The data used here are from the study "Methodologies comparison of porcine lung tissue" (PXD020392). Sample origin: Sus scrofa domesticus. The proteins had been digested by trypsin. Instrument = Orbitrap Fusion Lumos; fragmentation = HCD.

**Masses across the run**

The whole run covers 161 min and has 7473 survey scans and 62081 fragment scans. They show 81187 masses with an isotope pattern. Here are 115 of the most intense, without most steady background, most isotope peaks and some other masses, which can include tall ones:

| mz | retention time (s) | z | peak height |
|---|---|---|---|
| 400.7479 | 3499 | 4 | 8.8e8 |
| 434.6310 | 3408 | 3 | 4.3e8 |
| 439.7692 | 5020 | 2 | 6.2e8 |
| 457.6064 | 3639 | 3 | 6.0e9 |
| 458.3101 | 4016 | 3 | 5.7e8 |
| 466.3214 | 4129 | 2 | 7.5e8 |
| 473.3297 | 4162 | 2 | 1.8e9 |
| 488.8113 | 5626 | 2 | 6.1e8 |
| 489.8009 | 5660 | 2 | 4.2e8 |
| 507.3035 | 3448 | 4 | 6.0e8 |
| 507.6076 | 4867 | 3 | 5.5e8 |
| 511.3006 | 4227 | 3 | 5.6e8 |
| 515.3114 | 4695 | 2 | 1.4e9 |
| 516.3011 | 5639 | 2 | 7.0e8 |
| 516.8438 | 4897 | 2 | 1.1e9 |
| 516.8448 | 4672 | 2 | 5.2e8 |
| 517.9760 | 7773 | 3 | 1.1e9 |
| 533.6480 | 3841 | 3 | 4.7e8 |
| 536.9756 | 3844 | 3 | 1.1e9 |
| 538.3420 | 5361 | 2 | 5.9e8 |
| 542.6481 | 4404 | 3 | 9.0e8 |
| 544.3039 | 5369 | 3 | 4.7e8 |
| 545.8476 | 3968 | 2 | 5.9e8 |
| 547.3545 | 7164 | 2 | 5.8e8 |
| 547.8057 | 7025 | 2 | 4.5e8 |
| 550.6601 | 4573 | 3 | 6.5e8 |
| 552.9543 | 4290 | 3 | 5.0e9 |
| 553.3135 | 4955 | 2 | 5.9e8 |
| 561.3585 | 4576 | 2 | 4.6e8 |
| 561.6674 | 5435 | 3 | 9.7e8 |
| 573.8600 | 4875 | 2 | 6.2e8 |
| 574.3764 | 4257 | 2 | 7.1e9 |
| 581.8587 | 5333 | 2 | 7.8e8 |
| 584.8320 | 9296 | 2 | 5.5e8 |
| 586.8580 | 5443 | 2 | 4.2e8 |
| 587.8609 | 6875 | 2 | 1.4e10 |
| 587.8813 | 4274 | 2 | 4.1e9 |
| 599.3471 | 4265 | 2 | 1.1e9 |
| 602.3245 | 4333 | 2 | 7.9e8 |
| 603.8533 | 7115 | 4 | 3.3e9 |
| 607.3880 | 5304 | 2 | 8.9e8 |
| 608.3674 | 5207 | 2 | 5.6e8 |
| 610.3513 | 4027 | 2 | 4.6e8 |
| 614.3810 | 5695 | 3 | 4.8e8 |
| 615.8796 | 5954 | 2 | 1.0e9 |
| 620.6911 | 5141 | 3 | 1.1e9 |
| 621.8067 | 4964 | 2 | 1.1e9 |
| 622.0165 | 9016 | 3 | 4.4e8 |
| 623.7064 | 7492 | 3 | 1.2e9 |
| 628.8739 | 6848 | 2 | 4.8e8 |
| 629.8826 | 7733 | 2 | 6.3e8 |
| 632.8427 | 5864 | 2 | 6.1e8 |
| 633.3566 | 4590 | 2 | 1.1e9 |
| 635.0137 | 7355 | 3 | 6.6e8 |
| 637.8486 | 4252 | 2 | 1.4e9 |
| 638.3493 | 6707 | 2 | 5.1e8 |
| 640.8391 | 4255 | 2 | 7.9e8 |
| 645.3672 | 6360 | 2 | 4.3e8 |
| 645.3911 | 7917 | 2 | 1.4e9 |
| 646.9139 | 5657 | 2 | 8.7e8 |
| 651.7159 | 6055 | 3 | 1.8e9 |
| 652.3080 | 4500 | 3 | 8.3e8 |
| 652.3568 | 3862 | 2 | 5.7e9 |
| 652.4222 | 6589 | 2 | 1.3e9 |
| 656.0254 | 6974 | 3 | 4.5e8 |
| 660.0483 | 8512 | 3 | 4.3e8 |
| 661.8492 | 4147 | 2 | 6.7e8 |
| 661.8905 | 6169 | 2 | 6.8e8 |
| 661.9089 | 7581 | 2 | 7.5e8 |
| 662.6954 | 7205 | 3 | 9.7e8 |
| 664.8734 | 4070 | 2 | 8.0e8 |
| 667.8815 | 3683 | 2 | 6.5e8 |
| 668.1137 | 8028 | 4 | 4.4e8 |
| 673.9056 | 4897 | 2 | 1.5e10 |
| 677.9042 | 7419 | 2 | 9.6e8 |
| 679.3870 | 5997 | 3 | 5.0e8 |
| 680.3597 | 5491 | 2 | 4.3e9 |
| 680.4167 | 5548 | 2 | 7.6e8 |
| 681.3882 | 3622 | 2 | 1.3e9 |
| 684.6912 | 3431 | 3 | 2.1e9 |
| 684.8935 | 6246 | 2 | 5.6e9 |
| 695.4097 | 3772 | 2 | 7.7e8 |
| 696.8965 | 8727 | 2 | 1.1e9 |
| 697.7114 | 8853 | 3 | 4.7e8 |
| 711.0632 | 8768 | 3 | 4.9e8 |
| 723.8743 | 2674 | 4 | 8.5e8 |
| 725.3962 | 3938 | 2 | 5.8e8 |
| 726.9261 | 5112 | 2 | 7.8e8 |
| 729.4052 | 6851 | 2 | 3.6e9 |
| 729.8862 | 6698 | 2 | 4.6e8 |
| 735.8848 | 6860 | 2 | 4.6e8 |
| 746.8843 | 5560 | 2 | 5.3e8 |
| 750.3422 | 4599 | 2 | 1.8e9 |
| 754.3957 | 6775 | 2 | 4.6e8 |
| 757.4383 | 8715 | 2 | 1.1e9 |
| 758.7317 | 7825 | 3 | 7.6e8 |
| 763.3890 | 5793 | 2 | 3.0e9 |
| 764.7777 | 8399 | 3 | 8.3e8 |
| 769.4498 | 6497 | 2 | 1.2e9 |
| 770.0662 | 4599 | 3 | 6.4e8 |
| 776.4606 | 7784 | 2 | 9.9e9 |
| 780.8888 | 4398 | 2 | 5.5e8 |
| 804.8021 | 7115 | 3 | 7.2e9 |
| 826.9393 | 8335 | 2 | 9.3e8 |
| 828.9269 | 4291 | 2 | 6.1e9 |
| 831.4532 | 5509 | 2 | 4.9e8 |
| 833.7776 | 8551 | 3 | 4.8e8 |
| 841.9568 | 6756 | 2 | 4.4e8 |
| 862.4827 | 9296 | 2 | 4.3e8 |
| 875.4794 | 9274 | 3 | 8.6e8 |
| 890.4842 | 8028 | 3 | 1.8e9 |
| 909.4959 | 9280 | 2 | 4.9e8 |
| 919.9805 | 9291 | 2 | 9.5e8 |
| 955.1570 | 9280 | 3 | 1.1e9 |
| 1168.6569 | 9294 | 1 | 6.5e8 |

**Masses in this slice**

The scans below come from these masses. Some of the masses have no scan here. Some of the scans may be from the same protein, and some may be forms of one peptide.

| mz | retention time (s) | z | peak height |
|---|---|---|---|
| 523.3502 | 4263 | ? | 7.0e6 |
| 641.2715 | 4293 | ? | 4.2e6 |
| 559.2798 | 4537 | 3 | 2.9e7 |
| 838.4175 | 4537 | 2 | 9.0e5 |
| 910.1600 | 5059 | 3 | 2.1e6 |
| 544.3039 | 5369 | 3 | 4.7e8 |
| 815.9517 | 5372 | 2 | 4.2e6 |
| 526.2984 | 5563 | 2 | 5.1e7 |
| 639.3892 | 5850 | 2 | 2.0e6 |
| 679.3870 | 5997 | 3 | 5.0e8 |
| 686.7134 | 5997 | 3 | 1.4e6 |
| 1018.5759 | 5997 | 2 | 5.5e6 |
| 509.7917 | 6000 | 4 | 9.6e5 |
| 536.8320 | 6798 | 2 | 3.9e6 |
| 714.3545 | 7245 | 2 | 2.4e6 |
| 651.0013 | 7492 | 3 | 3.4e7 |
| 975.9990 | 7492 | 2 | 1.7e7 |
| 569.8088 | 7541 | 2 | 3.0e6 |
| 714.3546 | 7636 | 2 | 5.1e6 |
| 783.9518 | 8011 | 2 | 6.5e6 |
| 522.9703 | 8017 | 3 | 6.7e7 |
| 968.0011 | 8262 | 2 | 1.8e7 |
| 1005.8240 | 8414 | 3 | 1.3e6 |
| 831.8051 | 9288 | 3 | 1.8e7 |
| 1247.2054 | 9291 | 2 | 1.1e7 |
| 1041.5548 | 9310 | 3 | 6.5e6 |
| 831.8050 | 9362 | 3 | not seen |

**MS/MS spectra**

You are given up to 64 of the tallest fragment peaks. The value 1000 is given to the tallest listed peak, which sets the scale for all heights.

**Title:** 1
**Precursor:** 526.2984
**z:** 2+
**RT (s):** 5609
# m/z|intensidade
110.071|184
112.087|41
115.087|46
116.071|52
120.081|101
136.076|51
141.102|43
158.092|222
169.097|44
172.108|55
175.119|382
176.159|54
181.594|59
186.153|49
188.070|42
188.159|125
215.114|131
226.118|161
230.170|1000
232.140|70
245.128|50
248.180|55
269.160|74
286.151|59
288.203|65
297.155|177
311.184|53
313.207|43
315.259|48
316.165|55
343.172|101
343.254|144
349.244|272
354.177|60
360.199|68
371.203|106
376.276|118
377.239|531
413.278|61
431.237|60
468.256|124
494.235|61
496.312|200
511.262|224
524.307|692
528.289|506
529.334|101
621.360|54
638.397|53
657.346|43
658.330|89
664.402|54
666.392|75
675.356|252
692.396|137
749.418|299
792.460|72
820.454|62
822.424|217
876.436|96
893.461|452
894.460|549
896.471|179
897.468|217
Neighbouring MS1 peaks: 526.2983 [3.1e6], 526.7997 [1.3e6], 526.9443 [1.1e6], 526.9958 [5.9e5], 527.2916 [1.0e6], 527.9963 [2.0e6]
Peak assignments: 112.087: R-NH3 immonium | 120.081: F immonium | 141.102: int(PA-CO) | 158.092: y1-NH3 | 169.097: int(PA) | 175.119: y1 | 215.114: y2-NH3 | 226.118: int(PAG) | 230.170: cleaved tag | 232.140: y2 | 245.128: int(FP) | 286.151: y3-NH3 | 297.155: int(PAGA) | 316.165: int(FPA) | 343.172: y4-NH3 | 349.244: a1 | 354.177: int(PAGAG) | 360.199: y4 | 377.239: b1 | 431.237: y5 | 496.312: a2 | 511.262: y6-NH3 | 524.307: b2 | 528.289: y6 | 621.360: b3 | 658.330: y7-NH3 | 664.402: a4 | 675.356: y7 | 692.396: b4 | 749.418: b5 | 792.460: a6 | 820.454: b6
Candidate: [+229.1629]-FFPAGAGR
How sure: 0.99
From: Protein disulfide-isomerase (P4HB, A0A8D1DZH8)

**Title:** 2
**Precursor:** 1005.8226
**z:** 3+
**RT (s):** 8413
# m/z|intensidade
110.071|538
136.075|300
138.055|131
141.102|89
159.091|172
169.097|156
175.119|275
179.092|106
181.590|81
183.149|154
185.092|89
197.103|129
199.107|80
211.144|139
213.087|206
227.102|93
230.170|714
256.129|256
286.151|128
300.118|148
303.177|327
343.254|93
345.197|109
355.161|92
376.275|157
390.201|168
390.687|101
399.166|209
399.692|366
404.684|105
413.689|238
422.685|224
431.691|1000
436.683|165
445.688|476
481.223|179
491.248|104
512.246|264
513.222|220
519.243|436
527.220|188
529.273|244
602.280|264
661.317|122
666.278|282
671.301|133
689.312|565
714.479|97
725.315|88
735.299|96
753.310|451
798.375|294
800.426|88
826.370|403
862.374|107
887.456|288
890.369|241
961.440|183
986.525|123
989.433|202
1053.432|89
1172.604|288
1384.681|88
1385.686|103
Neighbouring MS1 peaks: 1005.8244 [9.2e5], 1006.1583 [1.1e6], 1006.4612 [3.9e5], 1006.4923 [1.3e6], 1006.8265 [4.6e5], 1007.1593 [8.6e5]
Peak assignments: 110.071: H immonium | 136.075: Y immonium | 141.102: int(PA-CO) | 159.091: W immonium | 169.097: int(PA) | 175.119: y1 | 183.149: int(IP-CO) | 185.092: int(SP) | 199.107: int(TP) | 211.144: int(IP) | 213.087: int(PD) | 227.102: int(PE) | 230.170: cleaved tag | 256.129: int(PAS) | 286.151: y2-NH3 | 300.118: int(SPD) | 303.177: y2 | 355.161: int(PEQ) | 390.201: b1 | 399.166: int(PDW) | 436.683: b5-H2O++ | 445.688: b5++ | 491.248: a2 | 512.246: y4-NH3 | 519.243: b2 | 527.220: b6++ | 529.273: y4 | 602.280: b3-CH4SO | 666.278: b3 | 689.312: b4-CH4SO | 725.315: a4 | 735.299: b4-H2O | 753.310: b4 | 800.426: y7 | 826.370: b5-CH4SO | 862.374: a5 | 887.456: y8 | 890.369: b5 | 986.525: y9 | 989.433: b6-CH4SO | 1053.432: b6 | 1172.604: y10 | 1384.681: y12 | 1385.686: y12 13C
Candidate: [+229.1629]-C[+57.0215]EM[+15.9949]SHYIPLPASPDWVSGLTPEQR
How sure: 0.99
From: Tapasin (A0A8D0SI13)

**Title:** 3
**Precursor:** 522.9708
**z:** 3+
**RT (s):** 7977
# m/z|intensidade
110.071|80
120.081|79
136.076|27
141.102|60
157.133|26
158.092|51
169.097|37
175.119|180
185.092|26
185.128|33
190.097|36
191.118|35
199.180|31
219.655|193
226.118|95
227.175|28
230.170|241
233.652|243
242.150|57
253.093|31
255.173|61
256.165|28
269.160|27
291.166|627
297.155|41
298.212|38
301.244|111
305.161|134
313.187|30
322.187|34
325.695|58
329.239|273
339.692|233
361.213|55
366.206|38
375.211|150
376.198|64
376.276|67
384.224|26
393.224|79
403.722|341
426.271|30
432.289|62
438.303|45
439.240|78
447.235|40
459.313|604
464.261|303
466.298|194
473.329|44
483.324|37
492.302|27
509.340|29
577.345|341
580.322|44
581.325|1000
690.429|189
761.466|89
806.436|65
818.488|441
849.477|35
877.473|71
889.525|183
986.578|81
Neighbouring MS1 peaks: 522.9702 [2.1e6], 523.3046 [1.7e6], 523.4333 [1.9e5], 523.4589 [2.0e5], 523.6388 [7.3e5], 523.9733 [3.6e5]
Peak assignments: 110.071: H immonium | 120.081: F immonium | 141.102: int(PA-CO) | 157.133: int(AL-CO) | 158.092: y1-NH3 | 169.097: int(PA) | 175.119: y1 | 185.128: int(AL) | 199.180: int(LL-CO) | 226.118: int(PAG) | 227.175: int(LL) | 230.170: cleaved tag | 233.652: b2++ | 242.150: int(GAL) | 253.093: int(HD) | 256.165: int(LAA) | 291.166: b3++ | 297.155: int(PAGA) | 298.212: int(ALL) | 301.244: a1 | 305.161: y2-NH3 | 313.187: int(AGAL) | 322.187: y2 | 329.239: b1 | 339.692: b4++ | 366.206: b5-H2O++ | 375.211: b5++ | 376.198: y3-NH3 | 393.224: y3 | 403.722: b6++ | 438.303: a2 | 439.240: b7++ | 447.235: y4-NH3 | 464.261: y4 | 466.298: b2 | 577.345: y5 | 581.325: b3 | 690.429: y6 | 761.466: y7 | 806.436: b6 | 818.488: y8 | 849.477: a7 | 877.473: b7 | 889.525: y9 | 986.578: y10
Candidate: [+229.1629]-VHDPAGALLAAFR
How sure: 0.99
From: Tapasin (A0A8D0SI13)

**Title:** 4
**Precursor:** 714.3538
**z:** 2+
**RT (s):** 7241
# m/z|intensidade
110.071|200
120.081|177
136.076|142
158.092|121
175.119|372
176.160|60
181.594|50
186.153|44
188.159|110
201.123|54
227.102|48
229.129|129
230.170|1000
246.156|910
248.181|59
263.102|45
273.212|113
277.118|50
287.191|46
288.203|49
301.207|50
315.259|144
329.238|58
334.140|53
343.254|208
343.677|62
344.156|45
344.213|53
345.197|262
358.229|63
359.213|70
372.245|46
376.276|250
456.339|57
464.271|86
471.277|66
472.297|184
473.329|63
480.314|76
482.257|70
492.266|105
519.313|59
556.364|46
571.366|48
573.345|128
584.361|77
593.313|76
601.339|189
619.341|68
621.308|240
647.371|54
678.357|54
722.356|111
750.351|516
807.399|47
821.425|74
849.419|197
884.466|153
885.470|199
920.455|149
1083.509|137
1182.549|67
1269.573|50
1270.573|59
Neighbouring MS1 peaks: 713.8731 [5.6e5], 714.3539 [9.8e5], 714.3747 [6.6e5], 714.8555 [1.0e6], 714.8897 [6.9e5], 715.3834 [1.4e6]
Peak assignments: 120.081: F immonium | 158.092: y1-NH3 | 175.119: y1 | 229.129: y2-NH3 | 230.170: cleaved tag | 246.156: y2 | 263.102: int(FD) | 277.118: int(FE) | 334.140: int(AFD) | 344.156: y3-NH3 | 345.197: b1 | 464.271: a2 | 492.266: b2 | 593.313: a3 | 621.308: b3 | 678.357: y6 | 722.356: a4 | 750.351: b4 | 807.399: y7 | 821.425: a5 | 849.419: b5 | 920.455: b6 | 1083.509: y9 | 1182.549: b8
Candidate: [+229.1629]-N[+0.9840]FEEVAFDAR
How sure: 0.99
From: Protein disulfide-isomerase (P4HB, A0A8D1DZH8)

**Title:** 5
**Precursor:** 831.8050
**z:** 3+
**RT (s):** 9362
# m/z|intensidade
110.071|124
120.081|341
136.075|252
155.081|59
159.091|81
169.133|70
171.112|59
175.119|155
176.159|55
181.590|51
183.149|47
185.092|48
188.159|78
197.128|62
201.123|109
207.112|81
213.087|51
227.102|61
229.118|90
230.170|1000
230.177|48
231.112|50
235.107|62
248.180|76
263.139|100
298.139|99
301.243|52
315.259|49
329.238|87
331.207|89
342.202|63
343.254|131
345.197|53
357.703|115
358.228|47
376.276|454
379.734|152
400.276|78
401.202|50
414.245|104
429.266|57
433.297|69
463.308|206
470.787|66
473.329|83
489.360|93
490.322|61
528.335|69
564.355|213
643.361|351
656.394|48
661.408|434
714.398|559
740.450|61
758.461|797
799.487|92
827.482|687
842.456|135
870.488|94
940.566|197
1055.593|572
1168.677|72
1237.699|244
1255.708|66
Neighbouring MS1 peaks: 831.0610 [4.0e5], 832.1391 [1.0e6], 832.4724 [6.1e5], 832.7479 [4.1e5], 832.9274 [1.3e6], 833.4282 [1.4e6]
Peak assignments: 120.081: F immonium | 136.075: Y immonium | 169.133: int(VP-CO) | 197.128: int(VP) | 201.123: int(LS) | 207.112: int(SF-CO) | 229.118: int(LD) | 230.170: cleaved tag | 235.107: int(SF) | 263.139: int(YV) | 315.259: a1 | 331.207: y4++ | 342.202: int(LLD) | 343.254: b1 | 376.276: y1 | 379.734: y5++ | 400.276: b2 | 429.266: y6++ | 463.308: y2 | 528.335: b3 | 564.355: y3 | 643.361: b4 | 661.408: y4 | 714.398: b5 | 740.450: y5-H2O | 758.461: y5 | 799.487: a6 | 827.482: b6 | 940.566: b7 | 1055.593: b8 | 1168.677: b9 | 1237.699: b10-H2O | 1255.708: b10
Candidate: [+229.1629]-LGQDALLDLSFAYVPPTSK[+229.1629]
How sure: 0.99
From: Tapasin (A0A8D0SI13)

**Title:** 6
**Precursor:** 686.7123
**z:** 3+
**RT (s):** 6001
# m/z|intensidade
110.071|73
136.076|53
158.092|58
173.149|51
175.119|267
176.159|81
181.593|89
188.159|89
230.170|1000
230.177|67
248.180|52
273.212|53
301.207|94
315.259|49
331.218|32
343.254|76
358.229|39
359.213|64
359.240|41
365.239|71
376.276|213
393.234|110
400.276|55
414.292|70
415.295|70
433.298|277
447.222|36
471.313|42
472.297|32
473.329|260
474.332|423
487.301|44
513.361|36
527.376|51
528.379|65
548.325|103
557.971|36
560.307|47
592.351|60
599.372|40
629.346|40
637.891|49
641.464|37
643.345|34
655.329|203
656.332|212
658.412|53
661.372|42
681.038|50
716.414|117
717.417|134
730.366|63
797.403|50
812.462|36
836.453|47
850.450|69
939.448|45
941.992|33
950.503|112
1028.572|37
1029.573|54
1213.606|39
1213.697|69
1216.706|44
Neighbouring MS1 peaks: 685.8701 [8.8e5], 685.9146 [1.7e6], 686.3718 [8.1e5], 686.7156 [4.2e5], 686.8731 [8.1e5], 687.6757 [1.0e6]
Peak assignments: none made
Candidate: no confident match

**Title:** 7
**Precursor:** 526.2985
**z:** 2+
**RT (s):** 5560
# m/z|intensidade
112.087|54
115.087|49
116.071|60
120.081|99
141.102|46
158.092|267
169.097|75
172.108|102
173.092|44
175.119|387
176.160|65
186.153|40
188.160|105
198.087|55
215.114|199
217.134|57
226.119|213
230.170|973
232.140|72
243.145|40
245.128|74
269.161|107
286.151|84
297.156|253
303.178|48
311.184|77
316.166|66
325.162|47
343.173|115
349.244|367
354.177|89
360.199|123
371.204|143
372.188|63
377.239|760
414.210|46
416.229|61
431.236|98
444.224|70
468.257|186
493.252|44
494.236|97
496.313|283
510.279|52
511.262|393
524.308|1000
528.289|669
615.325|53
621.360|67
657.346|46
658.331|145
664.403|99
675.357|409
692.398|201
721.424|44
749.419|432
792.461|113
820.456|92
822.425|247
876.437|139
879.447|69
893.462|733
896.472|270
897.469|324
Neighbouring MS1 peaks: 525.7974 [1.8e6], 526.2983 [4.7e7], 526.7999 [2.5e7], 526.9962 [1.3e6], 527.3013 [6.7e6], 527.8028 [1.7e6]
Same precursor as scan 1. The peaks in common include that scan's b5, b6, y1, y2, y4, y5, y6 and y7.
Peak assignments: 112.087: R-NH3 immonium | 120.081: F immonium | 141.102: int(PA-CO) | 158.092: y1-NH3 | 169.097: int(PA) | 175.119: y1 | 215.114: y2-NH3 | 217.134: int(FP-CO) | 226.119: int(PAG) | 230.170: cleaved tag | 232.140: y2 | 245.128: int(FP) | 286.151: y3-NH3 | 297.156: int(PAGA) | 303.178: y3 | 316.166: int(FPA) | 343.173: y4-NH3 | 349.244: a1 | 354.177: int(PAGAG) | 360.199: y4 | 377.239: b1 | 414.210: y5-NH3 | 431.236: y5 | 496.313: a2 | 511.262: y6-NH3 | 524.308: b2 | 528.289: y6 | 621.360: b3 | 658.331: y7-NH3 | 664.403: a4 | 675.357: y7 | 692.398: b4 | 721.424: a5 | 749.419: b5 | 792.461: a6 | 820.456: b6
Candidate: [+229.1629]-FFPAGAGR
How sure: 0.99
From: Protein disulfide-isomerase (P4HB, A0A8D1DZH8)

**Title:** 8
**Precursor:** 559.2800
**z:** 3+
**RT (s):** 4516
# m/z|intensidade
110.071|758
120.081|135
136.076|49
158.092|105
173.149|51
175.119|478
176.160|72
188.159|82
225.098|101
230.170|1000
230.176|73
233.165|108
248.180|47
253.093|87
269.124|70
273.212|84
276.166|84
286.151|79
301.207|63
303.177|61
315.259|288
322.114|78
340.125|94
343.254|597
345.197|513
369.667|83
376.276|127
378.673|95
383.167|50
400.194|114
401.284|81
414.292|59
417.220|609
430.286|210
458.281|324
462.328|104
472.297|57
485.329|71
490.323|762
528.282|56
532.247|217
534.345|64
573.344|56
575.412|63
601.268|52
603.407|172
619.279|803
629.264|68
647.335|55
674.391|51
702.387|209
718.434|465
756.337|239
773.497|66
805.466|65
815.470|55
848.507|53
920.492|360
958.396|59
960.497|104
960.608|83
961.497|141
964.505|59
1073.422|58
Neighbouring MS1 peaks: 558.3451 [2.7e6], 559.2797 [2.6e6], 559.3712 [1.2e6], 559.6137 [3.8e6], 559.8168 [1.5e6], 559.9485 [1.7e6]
Peak assignments: 110.071: H immonium | 120.081: F immonium | 158.092: y1-NH3 | 175.119: y1 | 225.098: int(HS) | 230.170: cleaved tag | 253.093: int(DH) | 286.151: y2-NH3 | 303.177: y2 | 315.259: a1 | 322.114: int(SDH-H2O) | 340.125: int(SDH) | 343.254: b1 | 369.667: y6-H2O++ | 378.673: y6++ | 400.194: y3-NH3 | 417.220: y3 | 462.328: a2 | 490.323: b2 | 532.247: y4 | 575.412: a3 | 601.268: y5-H2O | 603.407: b3 | 619.279: y5 | 718.434: b4 | 756.337: y6 | 805.466: b5 | 920.492: b6 | 958.396: y8 | 1073.422: y9
Candidate: [+229.1629]-IFIDSDHSDNQR
How sure: 0.99
From: Protein disulfide-isomerase (P4HB, A0A8D1DZH8)

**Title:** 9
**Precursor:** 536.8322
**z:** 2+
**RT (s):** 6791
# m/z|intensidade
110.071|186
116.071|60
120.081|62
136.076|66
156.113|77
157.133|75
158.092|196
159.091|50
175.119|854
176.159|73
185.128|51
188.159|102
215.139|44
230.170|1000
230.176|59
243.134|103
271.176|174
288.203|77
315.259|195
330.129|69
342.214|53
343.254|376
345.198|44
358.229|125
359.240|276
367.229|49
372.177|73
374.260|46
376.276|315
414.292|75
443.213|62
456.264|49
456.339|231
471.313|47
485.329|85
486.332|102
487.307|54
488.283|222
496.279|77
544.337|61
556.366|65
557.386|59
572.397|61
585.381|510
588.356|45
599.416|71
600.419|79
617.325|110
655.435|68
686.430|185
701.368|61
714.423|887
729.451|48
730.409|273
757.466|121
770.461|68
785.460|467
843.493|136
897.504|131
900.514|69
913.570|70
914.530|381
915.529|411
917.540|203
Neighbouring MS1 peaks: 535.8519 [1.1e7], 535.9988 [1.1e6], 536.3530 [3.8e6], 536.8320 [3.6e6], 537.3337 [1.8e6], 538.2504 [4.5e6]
Peak assignments: 157.133: int(AL-CO) | 158.092: y1-NH3 | 175.119: y1 | 185.128: int(AL) | 215.139: int(LE-CO) | 230.170: cleaved tag | 243.134: int(LE) | 271.176: y2-NH3 | 288.203: y2 | 315.259: a1 | 330.129: int(EEA) | 342.214: y3-NH3 | 343.254: b1 | 359.240: y3 | 372.177: int(LEE) | 443.213: int(LEEA) | 456.339: b2 | 488.283: y4 | 557.386: a3 | 585.381: b3 | 617.325: y5 | 686.430: a4 | 714.423: b4 | 730.409: y6 | 757.466: a5 | 785.460: b5
Candidate: [+229.1629]-LLEEALR
How sure: 0.50
Alternative assignments: [+229.1629]-ILEEAIR [0.50]
Leucine and isoleucine cannot be told apart here.
From: Succinyl-CoA:3-ketoacid coenzyme A transferase 1, mitochondrial (OXCT1, Q29551)

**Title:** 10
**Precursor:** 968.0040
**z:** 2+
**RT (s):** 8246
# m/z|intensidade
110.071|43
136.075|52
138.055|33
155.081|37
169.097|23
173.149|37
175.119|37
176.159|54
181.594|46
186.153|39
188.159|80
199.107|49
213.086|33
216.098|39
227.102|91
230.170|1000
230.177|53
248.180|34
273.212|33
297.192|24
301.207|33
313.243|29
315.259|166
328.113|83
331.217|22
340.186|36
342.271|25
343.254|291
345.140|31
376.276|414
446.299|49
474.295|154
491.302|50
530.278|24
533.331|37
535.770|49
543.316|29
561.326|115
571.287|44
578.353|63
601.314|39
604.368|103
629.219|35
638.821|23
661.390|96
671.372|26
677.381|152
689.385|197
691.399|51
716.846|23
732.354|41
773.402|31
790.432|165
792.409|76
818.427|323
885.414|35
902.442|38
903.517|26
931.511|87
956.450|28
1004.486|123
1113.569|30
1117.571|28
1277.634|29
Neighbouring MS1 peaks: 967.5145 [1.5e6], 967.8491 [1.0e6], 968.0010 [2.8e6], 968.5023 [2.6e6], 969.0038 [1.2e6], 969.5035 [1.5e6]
Peak assignments: 213.086: int(PD) | 216.098: int(SQ) | 230.170: cleaved tag | 315.259: a1 | 328.113: int(PDD) | 340.186: int(ELP) | 343.254: b1 | 345.140: int(SQE) | 376.276: y1 | 446.299: a2 | 474.295: b2 | 491.302: y2 | 533.331: a3 | 543.316: b3-H2O | 561.326: b3 | 629.219: int(PDDWD) | 661.390: a4 | 671.372: b4-H2O | 677.381: y3 | 689.385: b4 | 790.432: a5 | 792.409: y4 | 818.427: b5 | 903.517: a6 | 931.511: b6 | 1004.486: y6 | 1117.571: y7
Candidate: [+229.1629]-LMSQELPDDWDK[+229.1629]
How sure: 0.99
From: Protein disulfide-isomerase (P4HB, A0A8D1DZH8)

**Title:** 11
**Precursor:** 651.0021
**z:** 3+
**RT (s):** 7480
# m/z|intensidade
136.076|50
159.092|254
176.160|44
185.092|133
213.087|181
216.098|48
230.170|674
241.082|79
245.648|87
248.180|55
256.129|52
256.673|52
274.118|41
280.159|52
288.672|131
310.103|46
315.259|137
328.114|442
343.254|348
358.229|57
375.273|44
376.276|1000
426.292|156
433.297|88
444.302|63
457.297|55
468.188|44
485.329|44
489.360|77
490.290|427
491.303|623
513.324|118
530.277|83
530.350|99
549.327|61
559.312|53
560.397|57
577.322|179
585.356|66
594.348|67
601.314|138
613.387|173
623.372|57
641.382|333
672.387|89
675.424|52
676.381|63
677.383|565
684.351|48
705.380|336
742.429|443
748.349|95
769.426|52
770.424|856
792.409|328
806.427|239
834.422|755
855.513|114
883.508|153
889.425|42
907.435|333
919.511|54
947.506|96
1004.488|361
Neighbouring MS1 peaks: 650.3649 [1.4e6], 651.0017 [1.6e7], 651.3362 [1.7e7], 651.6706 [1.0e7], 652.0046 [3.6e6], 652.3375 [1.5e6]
Compared with scan 10, this peptide measures about 15.99 Da heavier. Recurring here: scan 10's b1, y1, y2, y3, y4 and y6. Moved by the same mass: that scan's b2 to 490.290, b3 to 577.322, b4 to 705.380, b5 to 834.422, b6 to 947.506.
Peak assignments: 159.092: W immonium | 185.092: int(PD-CO) | 213.087: int(PD) | 216.098: int(SQ) | 230.170: cleaved tag | 315.259: a1 | 328.114: int(PDD) | 343.254: b1 | 376.276: y1 | 426.292: b2-CH4SO | 490.290: b2 | 491.303: y2 | 513.324: b3-CH4SO | 549.327: a3 | 559.312: b3-H2O | 577.322: b3 | 641.382: b4-CH4SO | 677.383: y3 | 705.380: b4 | 770.424: b5-CH4SO | 792.409: y4 | 806.427: a5 | 834.422: b5 | 883.508: b6-CH4SO | 889.425: y5-H2O | 907.435: y5 | 919.511: a6 | 947.506: b6 | 1004.488: y6
Candidate: [+229.1629]-LM[+15.9949]SQELPDDWDK[+229.1629]
How sure: 0.99
From: Protein disulfide-isomerase (P4HB, A0A8D1DZH8)

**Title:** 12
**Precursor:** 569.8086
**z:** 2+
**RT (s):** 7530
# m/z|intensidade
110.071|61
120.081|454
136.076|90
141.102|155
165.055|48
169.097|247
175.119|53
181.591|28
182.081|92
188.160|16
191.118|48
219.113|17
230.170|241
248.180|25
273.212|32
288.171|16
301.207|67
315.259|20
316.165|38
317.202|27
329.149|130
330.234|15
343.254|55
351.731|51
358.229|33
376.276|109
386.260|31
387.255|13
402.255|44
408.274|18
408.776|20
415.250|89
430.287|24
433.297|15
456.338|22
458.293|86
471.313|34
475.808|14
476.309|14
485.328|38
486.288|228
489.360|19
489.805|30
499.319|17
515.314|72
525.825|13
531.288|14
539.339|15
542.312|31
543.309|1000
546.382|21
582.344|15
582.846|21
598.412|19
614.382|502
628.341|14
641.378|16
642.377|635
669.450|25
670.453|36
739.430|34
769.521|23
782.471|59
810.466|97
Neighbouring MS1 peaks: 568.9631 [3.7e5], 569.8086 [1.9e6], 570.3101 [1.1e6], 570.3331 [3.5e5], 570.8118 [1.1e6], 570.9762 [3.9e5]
Peak assignments: 120.081: F immonium | 136.076: Y immonium | 141.102: int(PA-CO) | 169.097: int(PA) | 182.081: y1 | 191.118: int(AF-CO) | 219.113: int(AF) | 230.170: cleaved tag | 273.212: a1 | 301.207: b1 | 316.165: int(PAF) | 329.149: y2 | 330.234: a2 | 358.229: b2 | 387.255: a3 | 415.250: b3 | 458.293: a4 | 486.288: b4 | 515.314: a5 | 543.309: b5 | 614.382: a6 | 642.377: b6 | 739.430: b7 | 782.471: a8 | 810.466: b8
Candidate: [+229.1629]-AGGAGVPAFY
How sure: 0.99
From: Succinyl-CoA:3-ketoacid coenzyme A transferase 1, mitochondrial (OXCT1, Q29551)

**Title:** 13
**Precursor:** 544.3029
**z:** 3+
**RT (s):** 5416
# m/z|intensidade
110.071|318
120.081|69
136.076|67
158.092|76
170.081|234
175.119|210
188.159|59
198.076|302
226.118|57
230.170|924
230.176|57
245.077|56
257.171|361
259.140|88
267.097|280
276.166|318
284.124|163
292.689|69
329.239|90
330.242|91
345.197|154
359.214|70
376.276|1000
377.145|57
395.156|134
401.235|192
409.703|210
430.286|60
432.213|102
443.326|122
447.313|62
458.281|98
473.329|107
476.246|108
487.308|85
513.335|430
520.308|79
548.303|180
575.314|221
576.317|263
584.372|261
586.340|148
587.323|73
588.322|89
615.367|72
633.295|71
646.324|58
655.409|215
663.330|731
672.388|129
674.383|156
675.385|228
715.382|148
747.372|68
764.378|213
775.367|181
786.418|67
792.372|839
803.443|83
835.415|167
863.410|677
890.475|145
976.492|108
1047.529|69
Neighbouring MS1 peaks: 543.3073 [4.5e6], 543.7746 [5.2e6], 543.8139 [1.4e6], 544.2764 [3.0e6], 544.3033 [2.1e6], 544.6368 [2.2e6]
Peak assignments: 110.071: H immonium | 120.081: F immonium | 230.170: cleaved tag | 245.077: int(DE) | 257.171: y2++ | 292.689: y3++ | 376.276: y1 | 377.145: int(NFD) | 401.235: b2 | 513.335: y2 | 520.308: a3 | 548.303: b3 | 584.372: y3 | 655.409: y4 | 663.330: b4 | 764.378: a5 | 792.372: b5 | 835.415: a6 | 863.410: b6 | 976.492: b7 | 1047.529: b8
Candidate: [+229.1629]-GNFDEALAAHK[+229.1629]
How sure: 0.99
From: Protein disulfide-isomerase (P4HB, A0A8D1DZH8)

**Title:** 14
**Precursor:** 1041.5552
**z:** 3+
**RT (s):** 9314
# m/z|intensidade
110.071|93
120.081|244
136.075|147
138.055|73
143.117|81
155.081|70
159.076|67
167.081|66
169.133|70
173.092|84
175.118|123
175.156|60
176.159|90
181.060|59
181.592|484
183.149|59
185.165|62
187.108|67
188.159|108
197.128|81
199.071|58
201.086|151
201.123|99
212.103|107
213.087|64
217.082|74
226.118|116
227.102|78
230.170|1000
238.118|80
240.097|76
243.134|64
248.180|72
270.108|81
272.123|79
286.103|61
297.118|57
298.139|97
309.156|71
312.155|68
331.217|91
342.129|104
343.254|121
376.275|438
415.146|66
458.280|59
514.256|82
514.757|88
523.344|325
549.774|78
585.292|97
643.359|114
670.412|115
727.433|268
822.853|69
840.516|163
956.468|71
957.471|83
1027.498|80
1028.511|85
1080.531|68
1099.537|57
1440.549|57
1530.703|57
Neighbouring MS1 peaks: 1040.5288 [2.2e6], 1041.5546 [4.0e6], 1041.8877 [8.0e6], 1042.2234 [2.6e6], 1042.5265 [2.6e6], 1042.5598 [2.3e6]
Peak assignments: 120.081: F immonium | 159.076: b2 | 226.118: int(GPA) | 230.170: cleaved tag | 238.118: b3-H2O | 272.123: int(AAE) | 309.156: b4-H2O | 376.275: y1 | 523.344: y2 | 670.412: y3 | 727.433: y4 | 840.516: y5 | 956.468: b11 | 957.471: b11 13C | 1027.498: b12 | 1080.531: b13-H2O
Candidate: TGPAATTLADGAAAEALVESSEVAVIGFFK[+229.1629]
How sure: 0.90
From: Protein disulfide-isomerase (P4HB, A0A8D1DZH8)

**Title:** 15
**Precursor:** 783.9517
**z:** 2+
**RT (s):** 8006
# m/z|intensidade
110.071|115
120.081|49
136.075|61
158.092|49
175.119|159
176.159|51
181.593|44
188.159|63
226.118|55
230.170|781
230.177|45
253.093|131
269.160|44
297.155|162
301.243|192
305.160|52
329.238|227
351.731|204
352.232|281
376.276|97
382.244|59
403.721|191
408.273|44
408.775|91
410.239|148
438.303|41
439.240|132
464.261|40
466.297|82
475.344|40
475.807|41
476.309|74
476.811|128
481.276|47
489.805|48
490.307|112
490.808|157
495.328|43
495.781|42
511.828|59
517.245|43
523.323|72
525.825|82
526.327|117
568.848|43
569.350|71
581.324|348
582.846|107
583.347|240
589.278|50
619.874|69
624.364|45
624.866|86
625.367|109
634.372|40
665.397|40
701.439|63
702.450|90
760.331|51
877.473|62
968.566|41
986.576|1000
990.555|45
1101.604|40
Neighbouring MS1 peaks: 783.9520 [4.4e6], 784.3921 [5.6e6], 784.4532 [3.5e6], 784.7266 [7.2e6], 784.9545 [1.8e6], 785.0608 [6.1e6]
The same neutral mass as scan 3, at another charge and at about the same time. Shared peaks include scan 3's b2, b3, b6++, b7, b7++, y1, y4 and y10.
Peak assignments: 110.071: H immonium | 120.081: F immonium | 158.092: y1-NH3 | 175.119: y1 | 226.118: int(PAG) | 230.170: cleaved tag | 297.155: int(PAGA) | 301.243: a1 | 305.160: y2-NH3 | 329.238: b1 | 403.721: b6++ | 410.239: int(PAGAL) | 438.303: a2 | 439.240: b7++ | 464.261: y4 | 466.297: b2 | 495.781: b8++ | 523.323: int(PAGALL) | 581.324: b3 | 877.473: b7 | 986.576: y10 | 990.555: b8 | 1101.604: y11
Candidate: [+229.1629]-VHDPAGALLAAFR
How sure: 0.99
From: Tapasin (A0A8D0SI13)

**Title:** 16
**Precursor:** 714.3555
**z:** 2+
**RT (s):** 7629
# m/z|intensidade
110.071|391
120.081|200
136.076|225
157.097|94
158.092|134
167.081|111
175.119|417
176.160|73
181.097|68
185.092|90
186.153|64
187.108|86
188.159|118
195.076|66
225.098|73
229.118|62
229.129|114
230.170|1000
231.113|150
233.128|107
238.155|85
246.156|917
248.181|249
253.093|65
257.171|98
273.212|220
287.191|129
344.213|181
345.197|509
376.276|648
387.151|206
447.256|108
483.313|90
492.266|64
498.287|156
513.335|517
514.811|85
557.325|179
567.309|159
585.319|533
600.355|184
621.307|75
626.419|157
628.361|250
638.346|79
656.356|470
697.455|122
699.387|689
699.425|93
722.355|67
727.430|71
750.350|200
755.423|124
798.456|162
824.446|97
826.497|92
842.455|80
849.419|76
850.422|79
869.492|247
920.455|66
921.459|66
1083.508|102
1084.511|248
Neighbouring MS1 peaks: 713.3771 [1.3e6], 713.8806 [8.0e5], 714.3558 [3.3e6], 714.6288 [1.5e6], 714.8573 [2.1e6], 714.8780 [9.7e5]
Same precursor as scan 4, but 6 min later. Recurring here: that scan's b2, b3, b4, b5, b6, y1, y2 and y9.
Peak assignments: 120.081: F immonium | 158.092: y1-NH3 | 175.119: y1 | 229.129: y2-NH3 | 230.170: cleaved tag | 246.156: y2 | 345.197: b1 | 492.266: b2 | 621.307: b3 | 722.355: a4 | 750.350: b4 | 849.419: b5 | 850.422: b5 13C | 920.455: b6 | 921.459: b6 13C | 1083.508: y9
Candidate: [+229.1629]-N[+0.9840]FEEVAFDAR
How sure: 0.95
From: Protein disulfide-isomerase (P4HB, A0A8D1DZH8)

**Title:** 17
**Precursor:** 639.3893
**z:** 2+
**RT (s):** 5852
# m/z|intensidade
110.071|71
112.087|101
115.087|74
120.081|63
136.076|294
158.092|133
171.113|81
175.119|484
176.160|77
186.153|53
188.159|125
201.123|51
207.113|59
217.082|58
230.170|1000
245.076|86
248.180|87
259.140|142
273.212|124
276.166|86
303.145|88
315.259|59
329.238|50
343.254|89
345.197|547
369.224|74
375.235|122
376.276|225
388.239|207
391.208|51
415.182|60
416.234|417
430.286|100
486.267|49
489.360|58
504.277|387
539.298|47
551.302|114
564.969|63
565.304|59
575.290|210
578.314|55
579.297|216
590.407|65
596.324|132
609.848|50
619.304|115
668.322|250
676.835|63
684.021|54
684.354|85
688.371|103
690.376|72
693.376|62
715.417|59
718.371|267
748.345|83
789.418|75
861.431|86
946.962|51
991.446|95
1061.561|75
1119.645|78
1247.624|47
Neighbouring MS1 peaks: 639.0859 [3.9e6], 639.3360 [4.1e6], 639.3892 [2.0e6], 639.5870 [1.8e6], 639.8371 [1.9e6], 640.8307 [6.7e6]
Peak assignments: 230.170: cleaved tag | 345.197: b1 | 376.276: y1 | 430.286: a2 | 489.360: y2 | 590.407: y3 | 688.371: b4 | 789.418: b5
Candidate: [+229.1629]-DLTETLK[+229.1629]
How sure: 0.90
From: Annexin (ANXA8, A0A8D1VJG8)
Further peaks fit a co-eluting peptide: [+229.1629]-DAYRPTTDADK[+229.1629]IEDEVTR/4 at m/z 639.09, with 175.119: y1 | 276.166: y2 | 375.235: y3 | 416.234: b2 | 504.277: y4 | 579.297: b3 | 619.304: y5 | 748.345: y6 | 861.431: y7

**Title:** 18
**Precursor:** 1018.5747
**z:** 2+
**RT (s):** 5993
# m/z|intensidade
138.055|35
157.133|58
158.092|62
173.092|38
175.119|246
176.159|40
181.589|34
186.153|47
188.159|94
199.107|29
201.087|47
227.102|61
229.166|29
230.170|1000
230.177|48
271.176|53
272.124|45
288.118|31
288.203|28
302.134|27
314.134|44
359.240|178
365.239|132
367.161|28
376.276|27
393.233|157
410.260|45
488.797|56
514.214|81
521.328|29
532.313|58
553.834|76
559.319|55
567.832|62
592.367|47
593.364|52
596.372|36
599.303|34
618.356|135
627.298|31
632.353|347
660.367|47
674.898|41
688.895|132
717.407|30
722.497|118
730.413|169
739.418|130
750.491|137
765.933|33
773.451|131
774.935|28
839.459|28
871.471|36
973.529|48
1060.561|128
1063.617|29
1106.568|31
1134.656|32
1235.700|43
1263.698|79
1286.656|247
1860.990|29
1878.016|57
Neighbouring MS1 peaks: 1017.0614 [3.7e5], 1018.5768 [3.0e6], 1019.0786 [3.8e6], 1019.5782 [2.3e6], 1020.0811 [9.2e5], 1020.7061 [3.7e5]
Peak assignments: 158.092: y1-NH3 | 173.092: int(TA) | 175.119: y1 | 199.107: int(PE-CO) | 201.087: int(AE) | 227.102: int(PE) | 230.170: cleaved tag | 271.176: y2-NH3 | 272.124: int(AEA) | 288.118: int(ESA) | 288.203: y2 | 302.134: int(TAE) | 314.134: int(PES) | 359.240: y3 | 365.239: a1 | 393.233: b1 | 514.214: int(PESAE) | 559.319: y5 | 627.298: int(PESAEL) | 632.353: b7++ | 660.367: y6 | 688.895: b8++ | 722.497: a2 | 730.413: b9-H2O++ | 739.418: b9++ | 750.491: b2 | 765.933: b10-H2O++ | 773.451: y7 | 774.935: b10++ | 839.459: b11++ | 973.529: y9 | 1060.561: y10 | 1063.617: b5 | 1134.656: b6 | 1235.700: a7 | 1263.698: b7 | 1286.656: y12
Candidate: [+229.1629]-YK[+229.1629]PESAELTAEAIR
How sure: 0.99
From: Protein disulfide-isomerase (P4HB, A0A8D1DZH8)

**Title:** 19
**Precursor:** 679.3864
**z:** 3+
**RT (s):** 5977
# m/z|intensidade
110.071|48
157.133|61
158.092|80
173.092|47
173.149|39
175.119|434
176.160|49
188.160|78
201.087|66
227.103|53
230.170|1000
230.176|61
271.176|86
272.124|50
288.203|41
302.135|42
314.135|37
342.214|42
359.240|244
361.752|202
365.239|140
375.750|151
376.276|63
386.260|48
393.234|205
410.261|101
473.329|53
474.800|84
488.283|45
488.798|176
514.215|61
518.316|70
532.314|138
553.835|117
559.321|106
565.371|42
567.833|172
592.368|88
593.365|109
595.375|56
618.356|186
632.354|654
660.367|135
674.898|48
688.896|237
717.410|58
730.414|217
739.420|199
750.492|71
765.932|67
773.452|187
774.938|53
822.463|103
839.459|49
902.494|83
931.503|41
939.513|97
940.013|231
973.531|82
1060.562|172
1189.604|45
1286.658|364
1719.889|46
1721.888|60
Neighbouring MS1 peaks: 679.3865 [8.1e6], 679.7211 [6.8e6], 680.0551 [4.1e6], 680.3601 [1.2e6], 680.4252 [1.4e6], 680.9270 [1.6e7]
Same neutral mass as scan 18, at another charge and at about the same time. Shared peaks include that scan's y2, y3, y5, y6, y7, y9, y10 and y12.
Peak assignments: 158.092: y1-NH3 | 173.092: int(TA) | 175.119: y1 | 201.087: int(AE) | 227.103: int(PE) | 230.170: cleaved tag | 271.176: y2-NH3 | 272.124: int(AEA) | 288.203: y2 | 302.135: int(TAE) | 314.135: int(PES) | 342.214: y3-NH3 | 359.240: y3 | 365.239: a1 | 375.750: b2++ | 393.234: b1 | 488.283: y4 | 488.798: b4++ | 514.215: int(PESAE) | 532.314: b5++ | 559.321: y5 | 567.833: b6++ | 632.354: b7++ | 660.367: y6 | 688.896: b8++ | 730.414: b9-H2O++ | 739.420: b9++ | 750.492: b2 | 765.932: b10-H2O++ | 773.452: y7 | 774.938: b10++ | 822.463: y13++ | 839.459: b11++ | 902.494: y8 | 973.531: y9 | 1060.562: y10 | 1189.604: y11 | 1286.658: y12
Candidate: [+229.1629]-YK[+229.1629]PESAELTAEAIR
How sure: 0.99
From: Protein disulfide-isomerase (P4HB, A0A8D1DZH8)

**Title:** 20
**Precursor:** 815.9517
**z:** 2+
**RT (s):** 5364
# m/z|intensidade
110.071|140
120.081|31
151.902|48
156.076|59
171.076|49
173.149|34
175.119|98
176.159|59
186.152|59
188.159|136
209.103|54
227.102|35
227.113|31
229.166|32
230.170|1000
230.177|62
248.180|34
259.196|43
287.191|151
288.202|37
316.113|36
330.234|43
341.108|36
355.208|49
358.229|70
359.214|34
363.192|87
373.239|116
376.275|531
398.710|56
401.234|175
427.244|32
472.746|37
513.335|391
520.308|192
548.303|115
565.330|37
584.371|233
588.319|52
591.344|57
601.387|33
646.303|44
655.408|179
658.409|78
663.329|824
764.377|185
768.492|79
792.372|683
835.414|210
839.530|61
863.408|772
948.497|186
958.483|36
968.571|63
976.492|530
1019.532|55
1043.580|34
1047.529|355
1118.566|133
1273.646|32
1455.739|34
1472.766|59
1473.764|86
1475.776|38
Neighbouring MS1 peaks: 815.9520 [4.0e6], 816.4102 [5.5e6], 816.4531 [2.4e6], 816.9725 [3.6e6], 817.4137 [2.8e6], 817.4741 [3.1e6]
Same neutral mass as scan 13, at another charge. Shared peaks include scan 13's b5, b6, b7, b8, y1, y2, y3 and y4.
Peak assignments: 110.071: H immonium | 120.081: F immonium | 209.103: int(AH) | 230.170: cleaved tag | 259.196: a1 | 287.191: b1 | 316.113: int(DEA) | 373.239: a2 | 376.275: y1 | 401.234: b2 | 513.335: y2 | 520.308: a3 | 548.303: b3 | 584.371: y3 | 646.303: b4-NH3 | 655.408: y4 | 663.329: b4 | 764.377: a5 | 768.492: y5 | 792.372: b5 | 835.414: a6 | 839.530: y6 | 863.408: b6 | 948.497: a7 | 958.483: b7-H2O | 968.571: y7 | 976.492: b7 | 1019.532: a8 | 1047.529: b8 | 1118.566: b9
Candidate: [+229.1629]-GNFDEALAAHK[+229.1629]
How sure: 0.99
From: Protein disulfide-isomerase (P4HB, A0A8D1DZH8)

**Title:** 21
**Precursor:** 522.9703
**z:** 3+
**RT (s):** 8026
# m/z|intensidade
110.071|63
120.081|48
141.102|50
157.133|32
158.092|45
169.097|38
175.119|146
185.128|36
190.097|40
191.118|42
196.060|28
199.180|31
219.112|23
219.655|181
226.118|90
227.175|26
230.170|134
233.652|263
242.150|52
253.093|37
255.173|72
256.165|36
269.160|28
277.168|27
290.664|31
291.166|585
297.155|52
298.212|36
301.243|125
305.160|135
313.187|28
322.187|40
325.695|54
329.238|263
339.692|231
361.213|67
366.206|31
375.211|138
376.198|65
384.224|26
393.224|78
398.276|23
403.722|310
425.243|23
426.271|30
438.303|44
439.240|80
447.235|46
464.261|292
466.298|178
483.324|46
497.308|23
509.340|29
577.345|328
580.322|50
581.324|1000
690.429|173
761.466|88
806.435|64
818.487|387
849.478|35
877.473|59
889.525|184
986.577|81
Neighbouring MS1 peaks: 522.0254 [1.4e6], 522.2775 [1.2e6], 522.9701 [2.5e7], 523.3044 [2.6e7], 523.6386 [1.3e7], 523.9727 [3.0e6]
Same neutral mass as scan 15, in a different charge state and at about the same time. The peaks in common include that scan's b2, b3, b6++, b7, b7++, y1, y4 and y10.
Peak assignments: 110.071: H immonium | 120.081: F immonium | 141.102: int(PA-CO) | 157.133: int(AL-CO) | 158.092: y1-NH3 | 169.097: int(PA) | 175.119: y1 | 185.128: int(AL) | 191.118: int(AF-CO) | 199.180: int(LL-CO) | 219.112: int(AF) | 226.118: int(PAG) | 227.175: int(LL) | 230.170: cleaved tag | 233.652: b2++ | 242.150: int(GAL) | 253.093: int(HD) | 256.165: int(LAA) | 291.166: b3++ | 297.155: int(PAGA) | 298.212: int(ALL) | 301.243: a1 | 305.160: y2-NH3 | 313.187: int(AGAL) | 322.187: y2 | 329.238: b1 | 339.692: b4++ | 366.206: b5-H2O++ | 375.211: b5++ | 376.198: y3-NH3 | 393.224: y3 | 403.722: b6++ | 438.303: a2 | 439.240: b7++ | 447.235: y4-NH3 | 464.261: y4 | 466.298: b2 | 577.345: y5 | 581.324: b3 | 690.429: y6 | 761.466: y7 | 806.435: b6 | 818.487: y8 | 849.478: a7 | 877.473: b7 | 889.525: y9 | 986.577: y10
Candidate: [+229.1629]-VHDPAGALLAAFR
How sure: 0.99
From: Tapasin (A0A8D0SI13)

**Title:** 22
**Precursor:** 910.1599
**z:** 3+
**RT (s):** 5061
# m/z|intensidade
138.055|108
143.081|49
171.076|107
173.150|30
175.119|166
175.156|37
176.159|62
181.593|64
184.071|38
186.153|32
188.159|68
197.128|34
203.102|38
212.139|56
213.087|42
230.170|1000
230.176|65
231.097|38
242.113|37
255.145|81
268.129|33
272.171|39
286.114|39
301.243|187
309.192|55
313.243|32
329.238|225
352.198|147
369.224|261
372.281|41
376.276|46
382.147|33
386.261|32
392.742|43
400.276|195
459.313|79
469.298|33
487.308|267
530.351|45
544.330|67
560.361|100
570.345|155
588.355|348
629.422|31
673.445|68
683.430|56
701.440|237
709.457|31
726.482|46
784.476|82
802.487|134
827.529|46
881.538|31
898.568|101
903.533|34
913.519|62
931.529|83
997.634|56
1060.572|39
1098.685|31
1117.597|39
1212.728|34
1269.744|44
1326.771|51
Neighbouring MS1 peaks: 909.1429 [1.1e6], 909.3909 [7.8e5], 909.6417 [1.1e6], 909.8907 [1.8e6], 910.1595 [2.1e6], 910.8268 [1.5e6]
Peak assignments: 175.119: y1 | 203.102: int(TE-CO) | 213.087: int(TE-H2O) | 230.170: cleaved tag | 231.097: int(TE) | 255.145: y2-NH3 | 272.171: y2 | 301.243: a1 | 329.238: b1 | 352.198: y3-NH3 | 369.224: y3 | 372.281: a2 | 400.276: b2 | 459.313: a3 | 469.298: b3-H2O | 487.308: b3 | 530.351: int(ATK[+229.1629]) | 560.361: a4 | 570.345: b4-H2O | 588.355: b4 | 629.422: int(VATK[+229.1629]) | 673.445: a5 | 683.430: b5-H2O | 701.440: b5 | 709.457: y4-NH3 | 726.482: y4 | 784.476: b6-H2O | 802.487: b6 | 827.529: y5 | 881.538: y6-NH3 | 898.568: y6 | 903.533: a7 | 913.519: b7-H2O | 931.529: b7 | 997.634: y7 | 1060.572: b8 | 1098.685: y8 | 1117.597: b9 | 1212.728: y10 | 1269.744: y11 | 1326.771: y12
Candidate: [+229.1629]-VASTLTEEGGGGGGGGGGTVATK[+229.1629]PPR
How sure: 0.99
From: Zinc finger protein 384 (ZNF384, A0A4X1UYG9)

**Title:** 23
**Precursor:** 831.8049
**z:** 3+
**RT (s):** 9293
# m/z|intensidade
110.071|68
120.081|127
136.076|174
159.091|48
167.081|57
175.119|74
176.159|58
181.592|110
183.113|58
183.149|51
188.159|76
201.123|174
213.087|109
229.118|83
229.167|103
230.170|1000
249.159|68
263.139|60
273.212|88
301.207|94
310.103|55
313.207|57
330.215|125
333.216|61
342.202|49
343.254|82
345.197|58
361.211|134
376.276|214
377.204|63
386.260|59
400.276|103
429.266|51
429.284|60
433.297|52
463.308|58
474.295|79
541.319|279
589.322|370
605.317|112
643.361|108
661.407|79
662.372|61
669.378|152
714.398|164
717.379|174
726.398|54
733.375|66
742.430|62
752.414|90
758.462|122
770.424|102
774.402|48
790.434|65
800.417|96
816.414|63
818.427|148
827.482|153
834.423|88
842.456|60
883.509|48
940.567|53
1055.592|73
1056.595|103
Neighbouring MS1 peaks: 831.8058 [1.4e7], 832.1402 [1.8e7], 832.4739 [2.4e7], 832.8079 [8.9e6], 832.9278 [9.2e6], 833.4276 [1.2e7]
Same precursor as scan 5. Shared peaks include that scan's b6, b7, b8, y1, y2, y4, y5 and y6++.
Peak assignments: 120.081: F immonium | 136.076: Y immonium | 230.170: cleaved tag | 342.202: int(LLD) | 343.254: b1 | 376.276: y1 | 400.276: b2 | 429.266: y6++ | 463.308: y2 | 643.361: b4 | 661.407: y4 | 714.398: b5 | 758.462: y5 | 827.482: b6 | 940.567: b7 | 1055.592: b8
Candidate: [+229.1629]-LGQDALLDLSFAYVPPTSK[+229.1629]
How sure: 0.99
From: Tapasin (A0A8D0SI13)

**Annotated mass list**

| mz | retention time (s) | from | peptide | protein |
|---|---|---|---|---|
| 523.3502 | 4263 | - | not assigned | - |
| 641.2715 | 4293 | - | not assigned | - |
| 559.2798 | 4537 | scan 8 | [+229.1629]-IFIDSDHSDNQR | P4HB |
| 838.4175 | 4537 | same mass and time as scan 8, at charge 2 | [+229.1629]-IFIDSDHSDNQR | P4HB |
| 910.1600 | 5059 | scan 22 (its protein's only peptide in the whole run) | [+229.1629]-VASTLTEEGGGGGGGGGGTVATK[+229.1629]PPR | ZNF384 (rests on one peptide) |
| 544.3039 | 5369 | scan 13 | [+229.1629]-GNFDEALAAHK[+229.1629] | P4HB |
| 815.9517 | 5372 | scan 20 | [+229.1629]-GNFDEALAAHK[+229.1629] | P4HB |
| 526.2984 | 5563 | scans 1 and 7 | [+229.1629]-FFPAGAGR | P4HB |
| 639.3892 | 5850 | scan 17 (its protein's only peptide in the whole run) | [+229.1629]-DLTETLK[+229.1629] | ANXA8 (rests on one peptide) |
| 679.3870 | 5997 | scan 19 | [+229.1629]-YK[+229.1629]PESAELTAEAIR | P4HB |
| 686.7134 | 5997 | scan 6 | not assigned | - |
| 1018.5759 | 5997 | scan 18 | [+229.1629]-YK[+229.1629]PESAELTAEAIR | P4HB |
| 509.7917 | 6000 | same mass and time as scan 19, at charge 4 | [+229.1629]-YK[+229.1629]PESAELTAEAIR | P4HB |
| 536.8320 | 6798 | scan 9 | [+229.1629]-LLEEALR (I or L uncertain) | OXCT1 |
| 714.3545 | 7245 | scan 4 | [+229.1629]-N[+0.9840]FEEVAFDAR | P4HB |
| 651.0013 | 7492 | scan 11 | [+229.1629]-LM[+15.9949]SQELPDDWDK[+229.1629] | P4HB |
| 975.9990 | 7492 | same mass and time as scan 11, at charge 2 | [+229.1629]-LM[+15.9949]SQELPDDWDK[+229.1629] | P4HB |
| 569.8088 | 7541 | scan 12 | [+229.1629]-AGGAGVPAFY | OXCT1 |
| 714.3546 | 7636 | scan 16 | [+229.1629]-N[+0.9840]FEEVAFDAR | P4HB |
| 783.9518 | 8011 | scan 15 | [+229.1629]-VHDPAGALLAAFR | Tapasin (A0A8D0SI13) |
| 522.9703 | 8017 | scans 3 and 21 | [+229.1629]-VHDPAGALLAAFR | Tapasin (A0A8D0SI13) |
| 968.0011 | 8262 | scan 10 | [+229.1629]-LMSQELPDDWDK[+229.1629] | P4HB |
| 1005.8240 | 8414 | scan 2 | [+229.1629]-C[+57.0215]EM[+15.9949]SHYIPLPASPDWVSGLTPEQR | Tapasin (A0A8D0SI13) |
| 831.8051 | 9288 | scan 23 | [+229.1629]-LGQDALLDLSFAYVPPTSK[+229.1629] | Tapasin (A0A8D0SI13) |
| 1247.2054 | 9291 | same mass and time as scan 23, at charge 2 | [+229.1629]-LGQDALLDLSFAYVPPTSK[+229.1629] | Tapasin (A0A8D0SI13) |
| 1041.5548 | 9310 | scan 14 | TGPAATTLADGAAAEALVESSEVAVIGFFK[+229.1629] | P4HB |
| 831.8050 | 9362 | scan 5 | [+229.1629]-LGQDALLDLSFAYVPPTSK[+229.1629] | Tapasin (A0A8D0SI13) |

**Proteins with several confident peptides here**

- Scans 1, 4, 7, 8, 10, 11, 13, 14, 16, 18, 19 and 20: 7 peptides of Protein disulfide-isomerase (P4HB, A0A8D1DZH8). These scans cover residues 32-42, 133-162, 289-300, 327-340, 355-366, 376-385 and 445-452 of its 623 residues.
- Scans 2, 3, 5, 15, 21 and 23: 3 peptides of Tapasin (A0A8D0SI13). These scans cover residues 69-81, 92-115 and 173-191 of its 506 residues.
- Scans 9 and 12: 2 peptides of Succinyl-CoA:3-ketoacid coenzyme A transferase 1, mitochondrial (OXCT1, Q29551). These scans cover residues 147-156 and 198-204 of its 520 residues.